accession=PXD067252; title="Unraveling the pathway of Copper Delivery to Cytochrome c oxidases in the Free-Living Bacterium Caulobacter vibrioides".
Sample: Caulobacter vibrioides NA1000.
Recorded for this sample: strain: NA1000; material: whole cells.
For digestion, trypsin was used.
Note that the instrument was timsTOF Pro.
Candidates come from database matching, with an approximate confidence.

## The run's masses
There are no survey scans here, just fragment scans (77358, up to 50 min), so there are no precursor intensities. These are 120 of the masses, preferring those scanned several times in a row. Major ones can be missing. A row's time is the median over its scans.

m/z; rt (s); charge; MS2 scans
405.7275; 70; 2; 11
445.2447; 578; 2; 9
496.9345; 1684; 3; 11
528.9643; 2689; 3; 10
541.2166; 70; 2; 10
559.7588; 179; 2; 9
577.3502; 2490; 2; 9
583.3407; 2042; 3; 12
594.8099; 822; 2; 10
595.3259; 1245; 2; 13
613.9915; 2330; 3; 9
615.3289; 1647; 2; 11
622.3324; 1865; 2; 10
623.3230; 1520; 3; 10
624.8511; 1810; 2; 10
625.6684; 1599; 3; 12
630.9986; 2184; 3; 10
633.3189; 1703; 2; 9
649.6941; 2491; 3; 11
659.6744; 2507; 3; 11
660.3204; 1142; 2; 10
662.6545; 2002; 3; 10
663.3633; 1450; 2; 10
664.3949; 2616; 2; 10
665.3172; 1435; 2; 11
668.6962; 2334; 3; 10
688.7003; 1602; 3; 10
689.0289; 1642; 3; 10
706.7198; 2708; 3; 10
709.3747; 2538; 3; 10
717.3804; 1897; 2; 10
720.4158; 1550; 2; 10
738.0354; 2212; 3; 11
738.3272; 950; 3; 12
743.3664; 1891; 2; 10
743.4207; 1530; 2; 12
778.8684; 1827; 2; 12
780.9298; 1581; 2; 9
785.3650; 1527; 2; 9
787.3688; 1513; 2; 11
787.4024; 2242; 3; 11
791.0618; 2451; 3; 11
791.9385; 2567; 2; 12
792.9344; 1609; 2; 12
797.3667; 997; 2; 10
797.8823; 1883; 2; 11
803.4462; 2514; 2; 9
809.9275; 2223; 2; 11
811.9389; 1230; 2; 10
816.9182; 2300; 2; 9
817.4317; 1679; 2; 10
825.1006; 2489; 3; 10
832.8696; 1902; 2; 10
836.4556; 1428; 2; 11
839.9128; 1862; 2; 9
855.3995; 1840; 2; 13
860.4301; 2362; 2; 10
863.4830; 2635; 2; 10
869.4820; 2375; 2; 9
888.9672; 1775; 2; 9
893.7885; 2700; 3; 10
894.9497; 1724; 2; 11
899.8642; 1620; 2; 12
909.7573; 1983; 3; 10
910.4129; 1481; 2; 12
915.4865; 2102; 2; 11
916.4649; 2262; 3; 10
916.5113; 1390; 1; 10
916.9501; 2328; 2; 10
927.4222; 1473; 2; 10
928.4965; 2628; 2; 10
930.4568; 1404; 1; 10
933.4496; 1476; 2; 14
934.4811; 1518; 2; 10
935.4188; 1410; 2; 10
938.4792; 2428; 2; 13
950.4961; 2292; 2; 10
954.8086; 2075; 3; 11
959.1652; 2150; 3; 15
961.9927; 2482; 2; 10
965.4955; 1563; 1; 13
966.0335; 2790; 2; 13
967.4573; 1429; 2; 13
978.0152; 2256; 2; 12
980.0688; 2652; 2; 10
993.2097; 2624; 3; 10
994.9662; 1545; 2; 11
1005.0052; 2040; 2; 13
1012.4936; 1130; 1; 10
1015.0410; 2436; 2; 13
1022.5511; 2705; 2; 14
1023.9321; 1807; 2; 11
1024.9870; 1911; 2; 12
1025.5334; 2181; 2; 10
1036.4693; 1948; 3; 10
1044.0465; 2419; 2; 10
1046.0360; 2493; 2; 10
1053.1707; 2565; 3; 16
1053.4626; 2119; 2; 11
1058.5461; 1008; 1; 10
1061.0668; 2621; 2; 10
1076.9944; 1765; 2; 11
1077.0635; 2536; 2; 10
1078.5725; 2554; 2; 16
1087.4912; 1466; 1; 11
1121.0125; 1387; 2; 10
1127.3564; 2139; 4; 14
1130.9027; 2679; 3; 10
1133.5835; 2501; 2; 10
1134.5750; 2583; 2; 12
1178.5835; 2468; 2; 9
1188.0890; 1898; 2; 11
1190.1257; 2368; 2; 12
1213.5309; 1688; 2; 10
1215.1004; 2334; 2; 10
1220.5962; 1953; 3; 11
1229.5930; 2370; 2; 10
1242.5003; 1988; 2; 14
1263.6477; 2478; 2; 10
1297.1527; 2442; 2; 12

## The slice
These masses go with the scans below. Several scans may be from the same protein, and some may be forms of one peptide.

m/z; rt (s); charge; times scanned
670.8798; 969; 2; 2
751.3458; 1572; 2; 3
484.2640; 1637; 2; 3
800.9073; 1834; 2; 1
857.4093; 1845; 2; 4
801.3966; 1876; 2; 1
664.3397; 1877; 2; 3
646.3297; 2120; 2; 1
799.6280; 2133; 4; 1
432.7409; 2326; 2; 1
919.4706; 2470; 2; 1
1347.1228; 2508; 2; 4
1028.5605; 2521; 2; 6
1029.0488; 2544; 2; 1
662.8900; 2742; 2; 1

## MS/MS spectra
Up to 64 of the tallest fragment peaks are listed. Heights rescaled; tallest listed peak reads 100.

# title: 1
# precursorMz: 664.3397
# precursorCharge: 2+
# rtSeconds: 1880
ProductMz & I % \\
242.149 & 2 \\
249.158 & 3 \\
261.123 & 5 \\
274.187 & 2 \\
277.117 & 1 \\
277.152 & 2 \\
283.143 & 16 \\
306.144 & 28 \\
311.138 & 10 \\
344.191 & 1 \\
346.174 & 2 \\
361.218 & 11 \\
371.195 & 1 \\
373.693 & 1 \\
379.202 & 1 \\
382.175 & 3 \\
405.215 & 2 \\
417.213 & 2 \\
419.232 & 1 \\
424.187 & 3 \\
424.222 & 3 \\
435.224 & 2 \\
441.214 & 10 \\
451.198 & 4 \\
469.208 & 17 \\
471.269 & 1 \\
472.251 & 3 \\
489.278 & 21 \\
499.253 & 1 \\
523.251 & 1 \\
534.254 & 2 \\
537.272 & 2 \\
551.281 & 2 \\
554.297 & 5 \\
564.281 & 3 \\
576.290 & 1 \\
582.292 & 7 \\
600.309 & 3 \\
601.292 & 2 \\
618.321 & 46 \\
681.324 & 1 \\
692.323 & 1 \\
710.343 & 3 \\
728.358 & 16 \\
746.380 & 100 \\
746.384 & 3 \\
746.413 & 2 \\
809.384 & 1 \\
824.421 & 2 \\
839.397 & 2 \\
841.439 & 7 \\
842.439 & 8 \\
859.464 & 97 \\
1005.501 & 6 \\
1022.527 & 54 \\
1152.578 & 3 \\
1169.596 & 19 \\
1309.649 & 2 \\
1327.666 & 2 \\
Matches: {"SAFYLQEQSVR": "near certain"}
Source protein: Long-chain fatty acid transport protein (CCNA_02179, A0A0H3CA13)
Ion assignments: LQ internal at 242.149, y2+ at 274.187, FY-CO internal at 283.143, b3+ at 306.144, FY internal at 311.138, y3-NH3+ at 344.191, y3+ at 361.218, LQE internal at 371.195, y6++ at 373.693, AFY internal at 382.175, YLQ internal at 405.215, FYL internal at 424.222, a4+ at 441.214, b4-H2O+ at 451.198, b4+ at 469.208, y4-H2O+ at 471.269, y4-NH3+ at 472.251, y4+ at 489.278, LQEQ internal at 499.253, YLQE internal at 534.254, a5+ at 554.297, b5-H2O+ at 564.281, y9-H2O++ at 576.290, b5+ at 582.292, y5-H2O+ at 600.309, y5-NH3+ at 601.292, y5+ at 618.321, y6+ at 746.380, b7+ at 839.397, y7-NH3+ at 842.439, y7+ at 859.464, y8-NH3+ at 1005.501, y8+ at 1022.527, y9-NH3+ at 1152.578, y9+ at 1169.596, p+ at 1327.666

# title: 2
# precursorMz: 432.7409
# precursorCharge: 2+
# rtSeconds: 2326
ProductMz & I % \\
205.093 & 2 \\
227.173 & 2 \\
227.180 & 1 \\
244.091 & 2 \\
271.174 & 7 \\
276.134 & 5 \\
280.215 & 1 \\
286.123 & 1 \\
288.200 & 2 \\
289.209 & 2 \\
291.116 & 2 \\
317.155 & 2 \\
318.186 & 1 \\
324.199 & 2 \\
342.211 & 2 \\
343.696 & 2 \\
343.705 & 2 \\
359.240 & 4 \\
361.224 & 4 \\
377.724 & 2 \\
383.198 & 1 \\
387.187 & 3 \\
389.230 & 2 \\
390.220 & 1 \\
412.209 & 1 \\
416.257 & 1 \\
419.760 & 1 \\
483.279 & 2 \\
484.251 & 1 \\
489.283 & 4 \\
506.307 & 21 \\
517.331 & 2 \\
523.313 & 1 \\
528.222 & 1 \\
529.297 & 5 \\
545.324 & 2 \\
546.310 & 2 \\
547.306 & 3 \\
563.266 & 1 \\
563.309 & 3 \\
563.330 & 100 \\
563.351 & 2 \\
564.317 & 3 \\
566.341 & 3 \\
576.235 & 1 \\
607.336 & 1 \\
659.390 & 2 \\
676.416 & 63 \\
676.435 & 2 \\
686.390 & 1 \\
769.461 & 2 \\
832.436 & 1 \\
Matches: {"GMLGFALR": "near certain"}
Source protein: Beta-ketoacyl-[acyl-carrier-protein] synthase III (fabH, Q9A8I4)
Ion assignments: y2-NH3+ at 271.174, GFA internal at 276.134, y2+ at 288.200, y3-NH3+ at 342.211, y3+ at 359.240, y4-NH3+ at 489.283, y4+ at 506.307, y5-NH3+ at 546.310, y5+ at 563.330, y6-NH3+ at 659.390, y6+ at 676.416

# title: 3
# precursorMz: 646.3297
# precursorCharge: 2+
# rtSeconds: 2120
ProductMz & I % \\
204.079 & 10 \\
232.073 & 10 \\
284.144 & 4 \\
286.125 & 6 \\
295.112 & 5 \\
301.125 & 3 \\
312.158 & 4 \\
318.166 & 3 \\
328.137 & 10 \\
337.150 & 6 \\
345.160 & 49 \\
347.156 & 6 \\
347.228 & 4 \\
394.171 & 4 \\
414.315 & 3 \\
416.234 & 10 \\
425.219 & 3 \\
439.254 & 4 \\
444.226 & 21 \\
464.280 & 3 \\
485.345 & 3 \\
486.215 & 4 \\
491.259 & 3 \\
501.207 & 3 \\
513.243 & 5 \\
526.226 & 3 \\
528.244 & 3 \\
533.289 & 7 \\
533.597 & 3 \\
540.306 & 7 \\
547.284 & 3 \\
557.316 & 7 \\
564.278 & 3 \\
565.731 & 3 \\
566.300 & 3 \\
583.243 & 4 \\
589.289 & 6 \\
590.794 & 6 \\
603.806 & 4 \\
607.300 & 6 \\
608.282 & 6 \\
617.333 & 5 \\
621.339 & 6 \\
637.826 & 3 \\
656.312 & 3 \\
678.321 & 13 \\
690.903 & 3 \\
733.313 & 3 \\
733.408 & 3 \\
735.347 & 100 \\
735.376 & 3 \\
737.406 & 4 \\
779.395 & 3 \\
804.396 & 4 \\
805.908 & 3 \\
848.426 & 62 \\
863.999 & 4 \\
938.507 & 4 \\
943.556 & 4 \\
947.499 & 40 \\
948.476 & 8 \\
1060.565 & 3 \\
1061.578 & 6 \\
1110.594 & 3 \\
Matches: {"C[Carbamidomethyl]ALVIGAEAMTR": "very likely"}
Source protein: Beta-ketoacyl-[acyl-carrier-protein] synthase III (fabH, Q9A8I4)
Ion assignments: a2+ at 204.079, b2+ at 232.073, b3+ at 345.160, a4+ at 416.234, b4+ at 444.226, b5+ at 557.316, p-NH3++ at 637.826, y6+ at 678.321, y7+ at 735.347, y8+ at 848.426, y9+ at 947.499, y10+ at 1060.565

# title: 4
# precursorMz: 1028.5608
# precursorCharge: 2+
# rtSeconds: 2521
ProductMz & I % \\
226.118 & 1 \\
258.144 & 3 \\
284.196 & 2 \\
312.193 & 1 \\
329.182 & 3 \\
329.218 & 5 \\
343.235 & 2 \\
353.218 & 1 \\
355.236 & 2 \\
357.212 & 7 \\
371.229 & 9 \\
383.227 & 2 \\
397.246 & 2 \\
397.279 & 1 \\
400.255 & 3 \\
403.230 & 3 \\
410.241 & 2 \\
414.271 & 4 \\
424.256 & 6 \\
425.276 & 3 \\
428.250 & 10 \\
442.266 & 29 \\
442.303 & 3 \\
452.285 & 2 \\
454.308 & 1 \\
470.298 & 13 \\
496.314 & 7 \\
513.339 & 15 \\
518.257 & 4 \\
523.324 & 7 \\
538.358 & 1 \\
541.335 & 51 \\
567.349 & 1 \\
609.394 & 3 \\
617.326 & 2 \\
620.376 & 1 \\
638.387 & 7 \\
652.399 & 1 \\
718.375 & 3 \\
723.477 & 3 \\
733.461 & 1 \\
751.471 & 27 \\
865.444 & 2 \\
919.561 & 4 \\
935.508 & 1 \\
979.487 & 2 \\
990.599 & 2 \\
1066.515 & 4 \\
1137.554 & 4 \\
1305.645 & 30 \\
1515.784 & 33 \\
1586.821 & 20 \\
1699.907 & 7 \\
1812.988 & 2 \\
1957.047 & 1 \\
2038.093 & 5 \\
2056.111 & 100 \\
Matches: {"VSGLLAPIPAASNFTVDGQAK": "near certain"}
Source protein: Long-chain fatty acid transport protein (CCNA_02179, A0A0H3CA13)
Ion assignments: b3-H2O+ at 226.118, SGL internal at 258.144, GLL internal at 284.196, y3-NH3+ at 329.182, a4+ at 329.218, IPAA internal at 353.218, GLLA internal at 355.236, b4+ at 357.212, SGLL internal at 371.229, y4+ at 403.230, a5+ at 442.303, b5-H2O+ at 452.285, b5+ at 470.298, a6+ at 513.339, y5+ at 518.257, b6-H2O+ at 523.324, b6+ at 541.335, y6+ at 617.326, b7-H2O+ at 620.376, b7+ at 638.387, y7+ at 718.375, a8+ at 723.477, b8-H2O+ at 733.461, b8+ at 751.471, y8+ at 865.444, b10+ at 919.561, y19++ at 935.508, y9+ at 979.487, b11+ at 990.599, y10+ at 1066.515, y11+ at 1137.554, y13+ at 1305.645, y15+ at 1515.784, y16+ at 1586.821, y17+ at 1699.907, y18+ at 1812.988, y20+ at 1957.047, p+ at 2056.111

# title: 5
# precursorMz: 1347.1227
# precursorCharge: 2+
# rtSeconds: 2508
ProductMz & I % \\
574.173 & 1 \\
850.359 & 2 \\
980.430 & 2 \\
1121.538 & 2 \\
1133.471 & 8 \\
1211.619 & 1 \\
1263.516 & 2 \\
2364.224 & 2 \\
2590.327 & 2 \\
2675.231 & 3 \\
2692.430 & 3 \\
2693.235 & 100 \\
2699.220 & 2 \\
Matches: {"GTC[Carbamidomethyl]VLFGDGAGAIVLEPGEGEGTTDDR": "toss-up"}
Source protein: Beta-ketoacyl-[acyl-carrier-protein] synthase III (fabH, Q9A8I4), if the peptide is right
Ion assignments: y8+ at 850.359, y11+ at 1133.471, p+ at 2693.235

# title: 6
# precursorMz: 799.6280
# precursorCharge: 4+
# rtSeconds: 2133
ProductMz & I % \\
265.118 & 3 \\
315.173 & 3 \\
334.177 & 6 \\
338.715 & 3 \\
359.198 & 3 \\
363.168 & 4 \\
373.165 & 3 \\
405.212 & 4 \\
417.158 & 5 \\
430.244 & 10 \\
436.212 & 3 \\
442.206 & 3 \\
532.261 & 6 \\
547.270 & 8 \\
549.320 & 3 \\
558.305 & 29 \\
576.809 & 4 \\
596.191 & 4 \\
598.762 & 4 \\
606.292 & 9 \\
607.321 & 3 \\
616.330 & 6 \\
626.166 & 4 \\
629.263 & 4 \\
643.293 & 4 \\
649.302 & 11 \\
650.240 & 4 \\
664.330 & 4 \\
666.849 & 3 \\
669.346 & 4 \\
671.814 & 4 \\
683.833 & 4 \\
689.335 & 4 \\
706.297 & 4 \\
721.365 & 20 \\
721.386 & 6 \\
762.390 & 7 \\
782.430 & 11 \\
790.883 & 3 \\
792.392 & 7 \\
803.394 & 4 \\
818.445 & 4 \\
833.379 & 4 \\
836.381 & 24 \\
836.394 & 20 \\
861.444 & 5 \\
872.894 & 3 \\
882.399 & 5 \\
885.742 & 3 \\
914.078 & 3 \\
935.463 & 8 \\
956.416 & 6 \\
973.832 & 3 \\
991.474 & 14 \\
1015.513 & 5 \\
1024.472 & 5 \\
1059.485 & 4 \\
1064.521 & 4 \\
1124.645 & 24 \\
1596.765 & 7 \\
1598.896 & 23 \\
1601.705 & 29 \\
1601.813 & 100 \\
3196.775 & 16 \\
Matches: {"VSFAGGGSTSPQDYKDVTTYAAGVDYQASPR": "very likely"}
Source protein: Long-chain fatty acid transport protein (CCNA_02179, A0A0H3CA13)
Ion assignments: b3+ at 334.177, y3+ at 359.198, YQA internal at 363.168, b4+ at 405.212, y4+ at 430.244, y10++ at 532.261, y5+ at 558.305, y12++ at 649.302, y6+ at 721.365, y15-H2O++ at 790.883, b10-H2O+ at 833.379, y7+ at 836.394, y8+ at 935.463, b12-NH3+ at 1059.485

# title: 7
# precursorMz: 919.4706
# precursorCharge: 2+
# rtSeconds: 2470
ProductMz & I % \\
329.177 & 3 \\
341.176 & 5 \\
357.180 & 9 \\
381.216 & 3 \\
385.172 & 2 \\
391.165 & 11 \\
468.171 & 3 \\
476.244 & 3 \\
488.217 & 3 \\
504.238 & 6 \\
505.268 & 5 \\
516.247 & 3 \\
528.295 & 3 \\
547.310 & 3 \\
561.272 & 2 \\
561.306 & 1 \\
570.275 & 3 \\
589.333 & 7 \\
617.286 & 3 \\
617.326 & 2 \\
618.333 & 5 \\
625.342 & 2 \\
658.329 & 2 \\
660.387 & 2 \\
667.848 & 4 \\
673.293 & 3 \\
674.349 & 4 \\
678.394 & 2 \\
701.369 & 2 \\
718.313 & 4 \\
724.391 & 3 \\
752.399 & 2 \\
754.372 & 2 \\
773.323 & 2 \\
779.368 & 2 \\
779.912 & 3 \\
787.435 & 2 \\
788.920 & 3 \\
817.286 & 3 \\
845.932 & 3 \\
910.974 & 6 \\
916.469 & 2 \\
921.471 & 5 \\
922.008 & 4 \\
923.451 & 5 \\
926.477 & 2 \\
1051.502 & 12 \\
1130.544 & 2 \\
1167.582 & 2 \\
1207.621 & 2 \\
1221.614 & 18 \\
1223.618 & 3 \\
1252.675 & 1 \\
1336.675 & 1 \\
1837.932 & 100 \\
Matches: {"FNELLGLEEDDFLRK": "near certain"}
Source protein: Tryptophan halogenase superfamily protein (CCNA_01831, A0A0H3C7I5)
Ion assignments: b3+ at 391.165, b4+ at 504.238, a5+ at 589.333, b5+ at 617.326, y5-H2O+ at 660.387, y11++ at 667.848, b6+ at 674.349, y5+ at 678.394, y12++ at 724.391, y13-H2O++ at 779.912, b7+ at 787.435, y13++ at 788.920, y14++ at 845.932, b8+ at 916.469, y8+ at 1051.502, y10+ at 1221.614, p+ at 1837.932

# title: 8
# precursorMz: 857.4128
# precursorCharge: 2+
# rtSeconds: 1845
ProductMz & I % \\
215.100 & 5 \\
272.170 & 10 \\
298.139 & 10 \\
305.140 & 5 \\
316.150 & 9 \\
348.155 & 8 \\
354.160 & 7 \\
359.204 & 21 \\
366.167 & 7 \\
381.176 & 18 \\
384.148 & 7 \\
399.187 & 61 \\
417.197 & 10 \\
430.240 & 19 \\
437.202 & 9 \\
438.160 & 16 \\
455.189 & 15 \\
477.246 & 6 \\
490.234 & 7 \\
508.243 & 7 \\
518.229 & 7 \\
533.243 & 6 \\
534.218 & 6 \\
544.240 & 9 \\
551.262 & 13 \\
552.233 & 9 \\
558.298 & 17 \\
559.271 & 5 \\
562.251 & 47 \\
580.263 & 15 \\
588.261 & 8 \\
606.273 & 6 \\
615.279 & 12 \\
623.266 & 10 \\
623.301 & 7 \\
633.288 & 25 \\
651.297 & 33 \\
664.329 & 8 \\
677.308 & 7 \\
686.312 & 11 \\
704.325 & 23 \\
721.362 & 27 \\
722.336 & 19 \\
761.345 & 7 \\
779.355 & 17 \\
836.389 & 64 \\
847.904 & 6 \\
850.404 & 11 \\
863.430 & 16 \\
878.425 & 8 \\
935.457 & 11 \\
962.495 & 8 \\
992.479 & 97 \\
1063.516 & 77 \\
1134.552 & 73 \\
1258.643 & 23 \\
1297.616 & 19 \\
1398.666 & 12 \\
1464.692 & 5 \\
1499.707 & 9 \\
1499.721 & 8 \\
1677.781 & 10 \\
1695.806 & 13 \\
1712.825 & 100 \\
Compared with scan 6, the neutral mass is about 1481.67 Da lighter. The peaks in common include that scan's y3+, y4+, y5+, y6+, y7+ and y8+.
Matches: {"DVTTYAAGVDYQASPR": "near certain"}
Source protein: Long-chain fatty acid transport protein (CCNA_02179, A0A0H3CA13)
Ion assignments: b2+ at 215.100, y2+ at 272.170, b3-H2O+ at 298.139, b3+ at 316.150, TTY-H2O internal at 348.155, y3+ at 359.204, TTY internal at 366.167, b4-H2O+ at 399.187, b4+ at 417.197, y4+ at 430.240, TTYA internal at 437.202, y5+ at 558.298, y11-NH3++ at 559.271, b5-H2O+ at 562.251, b5+ at 580.263, a6+ at 623.301, b6-H2O+ at 633.288, b6+ at 651.297, b7-H2O+ at 704.325, y6+ at 721.362, b7+ at 722.336, b8-H2O+ at 761.345, b8+ at 779.355, y7+ at 836.389, b9+ at 878.425, y8+ at 935.457, y9+ at 992.479, y10+ at 1063.516, y11+ at 1134.552, y12+ at 1297.616, y13+ at 1398.666, y14+ at 1499.707

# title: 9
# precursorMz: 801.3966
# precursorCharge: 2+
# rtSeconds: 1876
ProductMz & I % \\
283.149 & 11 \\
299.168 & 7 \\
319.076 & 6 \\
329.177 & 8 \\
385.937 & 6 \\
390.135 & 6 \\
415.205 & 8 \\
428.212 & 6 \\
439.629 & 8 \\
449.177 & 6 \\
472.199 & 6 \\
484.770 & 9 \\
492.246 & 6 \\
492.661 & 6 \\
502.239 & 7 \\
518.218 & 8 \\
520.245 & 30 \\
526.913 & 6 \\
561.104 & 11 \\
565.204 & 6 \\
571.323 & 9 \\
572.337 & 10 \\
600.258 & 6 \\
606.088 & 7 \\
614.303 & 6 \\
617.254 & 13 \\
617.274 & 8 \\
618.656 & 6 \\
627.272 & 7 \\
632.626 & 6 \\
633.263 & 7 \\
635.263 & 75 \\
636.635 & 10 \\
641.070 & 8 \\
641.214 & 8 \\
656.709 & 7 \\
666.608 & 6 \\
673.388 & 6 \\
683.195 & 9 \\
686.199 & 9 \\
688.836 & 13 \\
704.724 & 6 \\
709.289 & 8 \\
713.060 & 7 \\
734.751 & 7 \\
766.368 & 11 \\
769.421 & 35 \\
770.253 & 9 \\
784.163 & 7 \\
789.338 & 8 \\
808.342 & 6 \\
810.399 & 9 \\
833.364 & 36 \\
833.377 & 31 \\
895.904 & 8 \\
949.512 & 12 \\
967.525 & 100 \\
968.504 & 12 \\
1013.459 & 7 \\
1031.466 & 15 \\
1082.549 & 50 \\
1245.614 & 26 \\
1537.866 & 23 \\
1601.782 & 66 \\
Matches: {"AGVQ[Deamidated]YDPTPTPEIGR": "very likely"}
Source protein: Long-chain fatty acid transport protein (CCNA_02179, A0A0H3CA13)
Ion assignments: a5+ at 492.246, b5-H2O+ at 502.239, b5+ at 520.245, y5+ at 571.323, y11-H2O++ at 614.303, b6-H2O+ at 617.254, b6+ at 635.263, y7+ at 769.421, b8+ at 833.364, y9-H2O+ at 949.512, y9+ at 967.525, b10-H2O+ at 1013.459, b10+ at 1031.466, y10+ at 1082.549, y11+ at 1245.614, p+ at 1601.782

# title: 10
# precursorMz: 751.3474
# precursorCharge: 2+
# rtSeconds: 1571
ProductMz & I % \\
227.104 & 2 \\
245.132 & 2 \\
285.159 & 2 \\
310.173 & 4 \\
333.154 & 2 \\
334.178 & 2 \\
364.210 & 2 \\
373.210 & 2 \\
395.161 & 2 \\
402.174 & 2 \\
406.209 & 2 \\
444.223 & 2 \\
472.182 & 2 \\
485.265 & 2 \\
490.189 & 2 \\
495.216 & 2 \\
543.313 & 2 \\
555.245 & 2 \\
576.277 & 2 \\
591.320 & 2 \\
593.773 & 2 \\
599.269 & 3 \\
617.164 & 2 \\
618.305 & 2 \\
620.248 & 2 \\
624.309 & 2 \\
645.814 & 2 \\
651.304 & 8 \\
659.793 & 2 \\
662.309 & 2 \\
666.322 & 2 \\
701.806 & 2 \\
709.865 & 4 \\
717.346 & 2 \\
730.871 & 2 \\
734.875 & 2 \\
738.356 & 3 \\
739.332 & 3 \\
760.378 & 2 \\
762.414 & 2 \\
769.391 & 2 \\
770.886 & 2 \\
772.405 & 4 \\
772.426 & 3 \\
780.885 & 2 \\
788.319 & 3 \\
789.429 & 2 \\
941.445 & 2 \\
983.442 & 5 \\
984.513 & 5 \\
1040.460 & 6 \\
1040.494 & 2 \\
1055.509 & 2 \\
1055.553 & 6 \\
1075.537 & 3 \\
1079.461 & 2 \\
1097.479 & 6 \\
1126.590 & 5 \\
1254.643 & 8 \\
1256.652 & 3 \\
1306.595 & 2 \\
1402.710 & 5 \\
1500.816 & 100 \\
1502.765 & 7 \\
Matches: {"VSFAGGGSTSPQ[Deamidated]DYK": "very likely"}
Source protein: Long-chain fatty acid transport protein (CCNA_02179, A0A0H3CA13)
Ion assignments: y2+ at 310.173, b3+ at 334.178, b5-H2O+ at 444.223, b7+ at 576.277, y5+ at 651.304, y14++ at 701.806, y9+ at 983.442, y10+ at 1040.460, y11-H2O+ at 1079.461, y11+ at 1097.479

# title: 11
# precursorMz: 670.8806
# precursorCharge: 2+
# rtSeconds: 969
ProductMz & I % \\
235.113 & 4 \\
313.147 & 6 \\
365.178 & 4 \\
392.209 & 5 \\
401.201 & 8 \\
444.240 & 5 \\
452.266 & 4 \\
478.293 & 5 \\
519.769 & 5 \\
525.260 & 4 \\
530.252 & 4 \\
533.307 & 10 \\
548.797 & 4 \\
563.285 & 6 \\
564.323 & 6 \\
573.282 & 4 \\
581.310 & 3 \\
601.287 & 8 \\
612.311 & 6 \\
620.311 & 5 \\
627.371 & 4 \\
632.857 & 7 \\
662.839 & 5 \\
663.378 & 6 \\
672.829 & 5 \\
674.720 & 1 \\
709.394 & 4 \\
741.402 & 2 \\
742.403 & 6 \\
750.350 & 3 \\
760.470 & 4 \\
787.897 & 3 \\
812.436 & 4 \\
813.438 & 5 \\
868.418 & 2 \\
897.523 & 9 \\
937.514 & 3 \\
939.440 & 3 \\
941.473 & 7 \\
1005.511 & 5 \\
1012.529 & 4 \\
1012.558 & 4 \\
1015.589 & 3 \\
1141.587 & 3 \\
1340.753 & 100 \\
Matches: {"SKLDHKLDGTVK": "very likely"}
Source protein: Long-chain fatty acid transport protein (CCNA_02179, A0A0H3CA13)
Ion assignments: b4+ at 444.240, b5-H2O+ at 563.285, b5+ at 581.310, y11++ at 627.371, b6+ at 709.394, y7+ at 760.470, y8+ at 897.523, b8+ at 937.514, y9+ at 1012.529, p+ at 1340.753

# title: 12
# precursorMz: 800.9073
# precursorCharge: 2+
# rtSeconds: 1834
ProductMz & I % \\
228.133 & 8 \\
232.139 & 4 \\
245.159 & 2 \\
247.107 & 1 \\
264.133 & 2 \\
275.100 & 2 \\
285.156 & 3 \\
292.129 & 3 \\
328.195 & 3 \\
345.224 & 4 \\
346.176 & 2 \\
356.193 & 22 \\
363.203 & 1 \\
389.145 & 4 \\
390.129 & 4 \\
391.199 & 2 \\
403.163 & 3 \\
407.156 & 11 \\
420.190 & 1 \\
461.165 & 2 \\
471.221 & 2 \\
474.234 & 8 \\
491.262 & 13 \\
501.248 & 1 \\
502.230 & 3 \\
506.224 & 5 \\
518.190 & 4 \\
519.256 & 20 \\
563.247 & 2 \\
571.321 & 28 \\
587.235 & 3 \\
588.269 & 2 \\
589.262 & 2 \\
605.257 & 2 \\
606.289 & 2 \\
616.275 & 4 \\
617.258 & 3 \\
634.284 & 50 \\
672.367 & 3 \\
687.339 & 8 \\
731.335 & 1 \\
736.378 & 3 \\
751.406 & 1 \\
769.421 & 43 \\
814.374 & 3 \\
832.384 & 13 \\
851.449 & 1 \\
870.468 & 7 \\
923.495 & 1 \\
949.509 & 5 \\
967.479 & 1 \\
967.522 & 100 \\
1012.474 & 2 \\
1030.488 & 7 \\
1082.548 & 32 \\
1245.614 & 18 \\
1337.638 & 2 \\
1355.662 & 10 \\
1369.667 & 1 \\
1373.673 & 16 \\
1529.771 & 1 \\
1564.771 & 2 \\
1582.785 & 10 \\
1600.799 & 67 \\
Relative to scan 9, this peptide measures about 0.98 Da lighter. The peaks in common include that scan's y5+, y7+, y9+, y10+ and y11+. Moved by the same mass: scan 9's b5+ to 519.256, b6+ to 634.284, b8+ to 832.384, b10+ to 1030.488.
Matches: {"AGVQYDPTPTPEIGR": "near certain"}
Source protein: Long-chain fatty acid transport protein (CCNA_02179, A0A0H3CA13)
Ion assignments: b3+ at 228.133, y2+ at 232.139, QY-CO internal at 264.133, GVQ internal at 285.156, QY internal at 292.129, y3-NH3+ at 328.195, y3+ at 345.224, b4+ at 356.193, VQY internal at 391.199, QYD internal at 407.156, a5+ at 491.262, b5-H2O+ at 501.248, b5-NH3+ at 502.230, VQYD internal at 506.224, b5+ at 519.256, y5+ at 571.321, a6+ at 606.289, b6-H2O+ at 616.275, b6-NH3+ at 617.258, b6+ at 634.284, y6+ at 672.367, y12++ at 687.339, b7+ at 731.335, y7-H2O+ at 751.406, y7+ at 769.421, b8-H2O+ at 814.374, b8+ at 832.384, y8+ at 870.468, y9-H2O+ at 949.509, y9+ at 967.522, b10-H2O+ at 1012.474, b10+ at 1030.488, y10+ at 1082.548, y11+ at 1245.614, y12-H2O+ at 1355.662, b13+ at 1369.667, y12+ at 1373.673, y14+ at 1529.771, p+ at 1600.799

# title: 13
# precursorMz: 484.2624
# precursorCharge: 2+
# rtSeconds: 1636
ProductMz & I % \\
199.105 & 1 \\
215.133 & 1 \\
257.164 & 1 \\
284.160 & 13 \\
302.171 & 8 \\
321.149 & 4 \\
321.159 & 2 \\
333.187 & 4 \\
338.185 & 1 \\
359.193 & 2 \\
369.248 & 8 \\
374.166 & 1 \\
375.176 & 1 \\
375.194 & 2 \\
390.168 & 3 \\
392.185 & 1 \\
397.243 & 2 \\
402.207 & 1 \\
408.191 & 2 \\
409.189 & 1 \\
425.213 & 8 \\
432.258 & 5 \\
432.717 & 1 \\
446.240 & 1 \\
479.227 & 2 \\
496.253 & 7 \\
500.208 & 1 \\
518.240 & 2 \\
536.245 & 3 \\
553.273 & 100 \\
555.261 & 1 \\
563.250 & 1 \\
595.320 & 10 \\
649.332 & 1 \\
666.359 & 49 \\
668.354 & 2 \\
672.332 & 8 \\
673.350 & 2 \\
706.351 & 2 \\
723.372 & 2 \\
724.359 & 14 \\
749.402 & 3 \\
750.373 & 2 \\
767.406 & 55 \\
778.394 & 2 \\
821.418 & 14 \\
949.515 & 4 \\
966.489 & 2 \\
Matches: {"SLTIGASYR": "near certain"}
Source protein: Long-chain fatty acid transport protein (CCNA_02179, A0A0H3CA13)
Ion assignments: b3-H2O+ at 284.160, b3+ at 302.171, y2-NH3+ at 321.159, y2+ at 338.185, b4-H2O+ at 397.243, y3-NH3+ at 408.191, y3+ at 425.213, y4-NH3+ at 479.227, y4+ at 496.253, y5-NH3+ at 536.245, y5+ at 553.273, y6-NH3+ at 649.332, y6+ at 666.359, y7-H2O+ at 749.402, y7-NH3+ at 750.373, y7+ at 767.406
Likely also present: FPEYVSAR [z=2] - y3+ at 333.187, y4+ at 432.258, y5+ at 595.320, y6+ at 724.359, y7+ at 821.418

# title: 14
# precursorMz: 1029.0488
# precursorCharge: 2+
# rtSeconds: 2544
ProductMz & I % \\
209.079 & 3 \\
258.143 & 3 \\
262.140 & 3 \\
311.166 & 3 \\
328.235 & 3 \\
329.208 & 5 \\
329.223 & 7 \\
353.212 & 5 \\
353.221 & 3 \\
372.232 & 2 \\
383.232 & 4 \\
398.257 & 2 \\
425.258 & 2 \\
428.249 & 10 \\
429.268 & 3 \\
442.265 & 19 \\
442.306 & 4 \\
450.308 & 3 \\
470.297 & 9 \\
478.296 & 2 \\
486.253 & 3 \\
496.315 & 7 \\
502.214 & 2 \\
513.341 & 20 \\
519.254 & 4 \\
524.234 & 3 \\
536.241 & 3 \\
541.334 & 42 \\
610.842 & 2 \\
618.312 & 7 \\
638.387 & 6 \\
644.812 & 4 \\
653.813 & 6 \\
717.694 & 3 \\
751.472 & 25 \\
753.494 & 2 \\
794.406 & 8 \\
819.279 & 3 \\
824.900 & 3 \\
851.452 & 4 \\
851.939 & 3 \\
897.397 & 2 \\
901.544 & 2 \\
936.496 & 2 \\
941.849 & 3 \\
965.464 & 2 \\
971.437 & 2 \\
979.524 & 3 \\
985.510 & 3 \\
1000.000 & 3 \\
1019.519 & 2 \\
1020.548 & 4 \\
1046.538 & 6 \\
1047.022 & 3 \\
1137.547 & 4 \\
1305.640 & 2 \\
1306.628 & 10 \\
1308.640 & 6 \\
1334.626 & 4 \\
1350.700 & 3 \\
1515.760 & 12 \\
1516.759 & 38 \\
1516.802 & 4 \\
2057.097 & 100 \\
Matches: no peptide assigned

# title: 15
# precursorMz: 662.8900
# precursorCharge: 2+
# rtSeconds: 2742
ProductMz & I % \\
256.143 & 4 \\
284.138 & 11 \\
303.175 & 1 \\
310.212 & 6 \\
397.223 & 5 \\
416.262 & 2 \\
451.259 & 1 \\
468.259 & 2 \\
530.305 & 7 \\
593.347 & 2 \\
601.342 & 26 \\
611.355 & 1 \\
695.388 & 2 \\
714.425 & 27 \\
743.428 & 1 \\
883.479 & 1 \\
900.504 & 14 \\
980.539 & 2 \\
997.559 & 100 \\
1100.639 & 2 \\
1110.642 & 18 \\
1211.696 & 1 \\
Matches: {"ITLPWIANLGAR": "near certain"}
Source protein: Long-chain fatty acid transport protein (CCNA_02179, A0A0H3CA13)
Ion assignments: PW-CO internal at 256.143, PW internal at 284.138, y3+ at 303.175, b3-H2O+ at 310.212, LPW internal at 397.223, y4+ at 416.262, PWIA internal at 468.259, y5+ at 530.305, b5-H2O+ at 593.347, y6+ at 601.342, b5+ at 611.355, PWIANL internal at 695.388, y7+ at 714.425, y8-NH3+ at 883.479, y8+ at 900.504, y9-NH3+ at 980.539, y9+ at 997.559, y10+ at 1110.642, y11+ at 1211.696

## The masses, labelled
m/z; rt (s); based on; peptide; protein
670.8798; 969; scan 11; SKLDHKLDGTVK; Long-chain fatty acid transport protein (A0A0H3CA13)
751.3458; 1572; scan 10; VSFAGGGSTSPQ[Deamidated]DYK; Long-chain fatty acid transport protein (A0A0H3CA13)
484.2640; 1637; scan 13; SLTIGASYR; Long-chain fatty acid transport protein (A0A0H3CA13)
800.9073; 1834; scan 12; AGVQYDPTPTPEIGR; Long-chain fatty acid transport protein (A0A0H3CA13)
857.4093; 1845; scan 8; DVTTYAAGVDYQASPR; Long-chain fatty acid transport protein (A0A0H3CA13)
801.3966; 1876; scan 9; AGVQ[Deamidated]YDPTPTPEIGR; Long-chain fatty acid transport protein (A0A0H3CA13)
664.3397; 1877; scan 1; SAFYLQEQSVR; Long-chain fatty acid transport protein (A0A0H3CA13)
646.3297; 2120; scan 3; C[Carbamidomethyl]ALVIGAEAMTR; fabH
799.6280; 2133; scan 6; VSFAGGGSTSPQDYKDVTTYAAGVDYQASPR; Long-chain fatty acid transport protein (A0A0H3CA13)
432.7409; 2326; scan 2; GMLGFALR; fabH
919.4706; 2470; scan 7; FNELLGLEEDDFLRK; Tryptophan halogenase superfamily protein (A0A0H3C7I5)
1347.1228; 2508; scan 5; GTC[Carbamidomethyl]VLFGDGAGAIVLEPGEGEGTTDDR (uncertain); fabH, if the peptide is right
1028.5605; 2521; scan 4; VSGLLAPIPAASNFTVDGQAK; Long-chain fatty acid transport protein (A0A0H3CA13)
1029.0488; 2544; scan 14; unlabelled; -
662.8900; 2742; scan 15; ITLPWIANLGAR; Long-chain fatty acid transport protein (A0A0H3CA13)

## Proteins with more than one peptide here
- Scans 1, 4, 6, 8, 9, 10, 11, 12, 13 and 15: 9 peptides of Long-chain fatty acid transport protein (CCNA_02179, A0A0H3CA13). These scans cover residues 26-36, 231-284, 310-340 and 345-359 of its 432 residues.
- Scans 2 and 3: 2 peptides of Beta-ketoacyl-[acyl-carrier-protein] synthase III (fabH, Q9A8I4). These scans cover residues 133-144 and 179-186 of its 322 residues. Scan 5 may belong here too.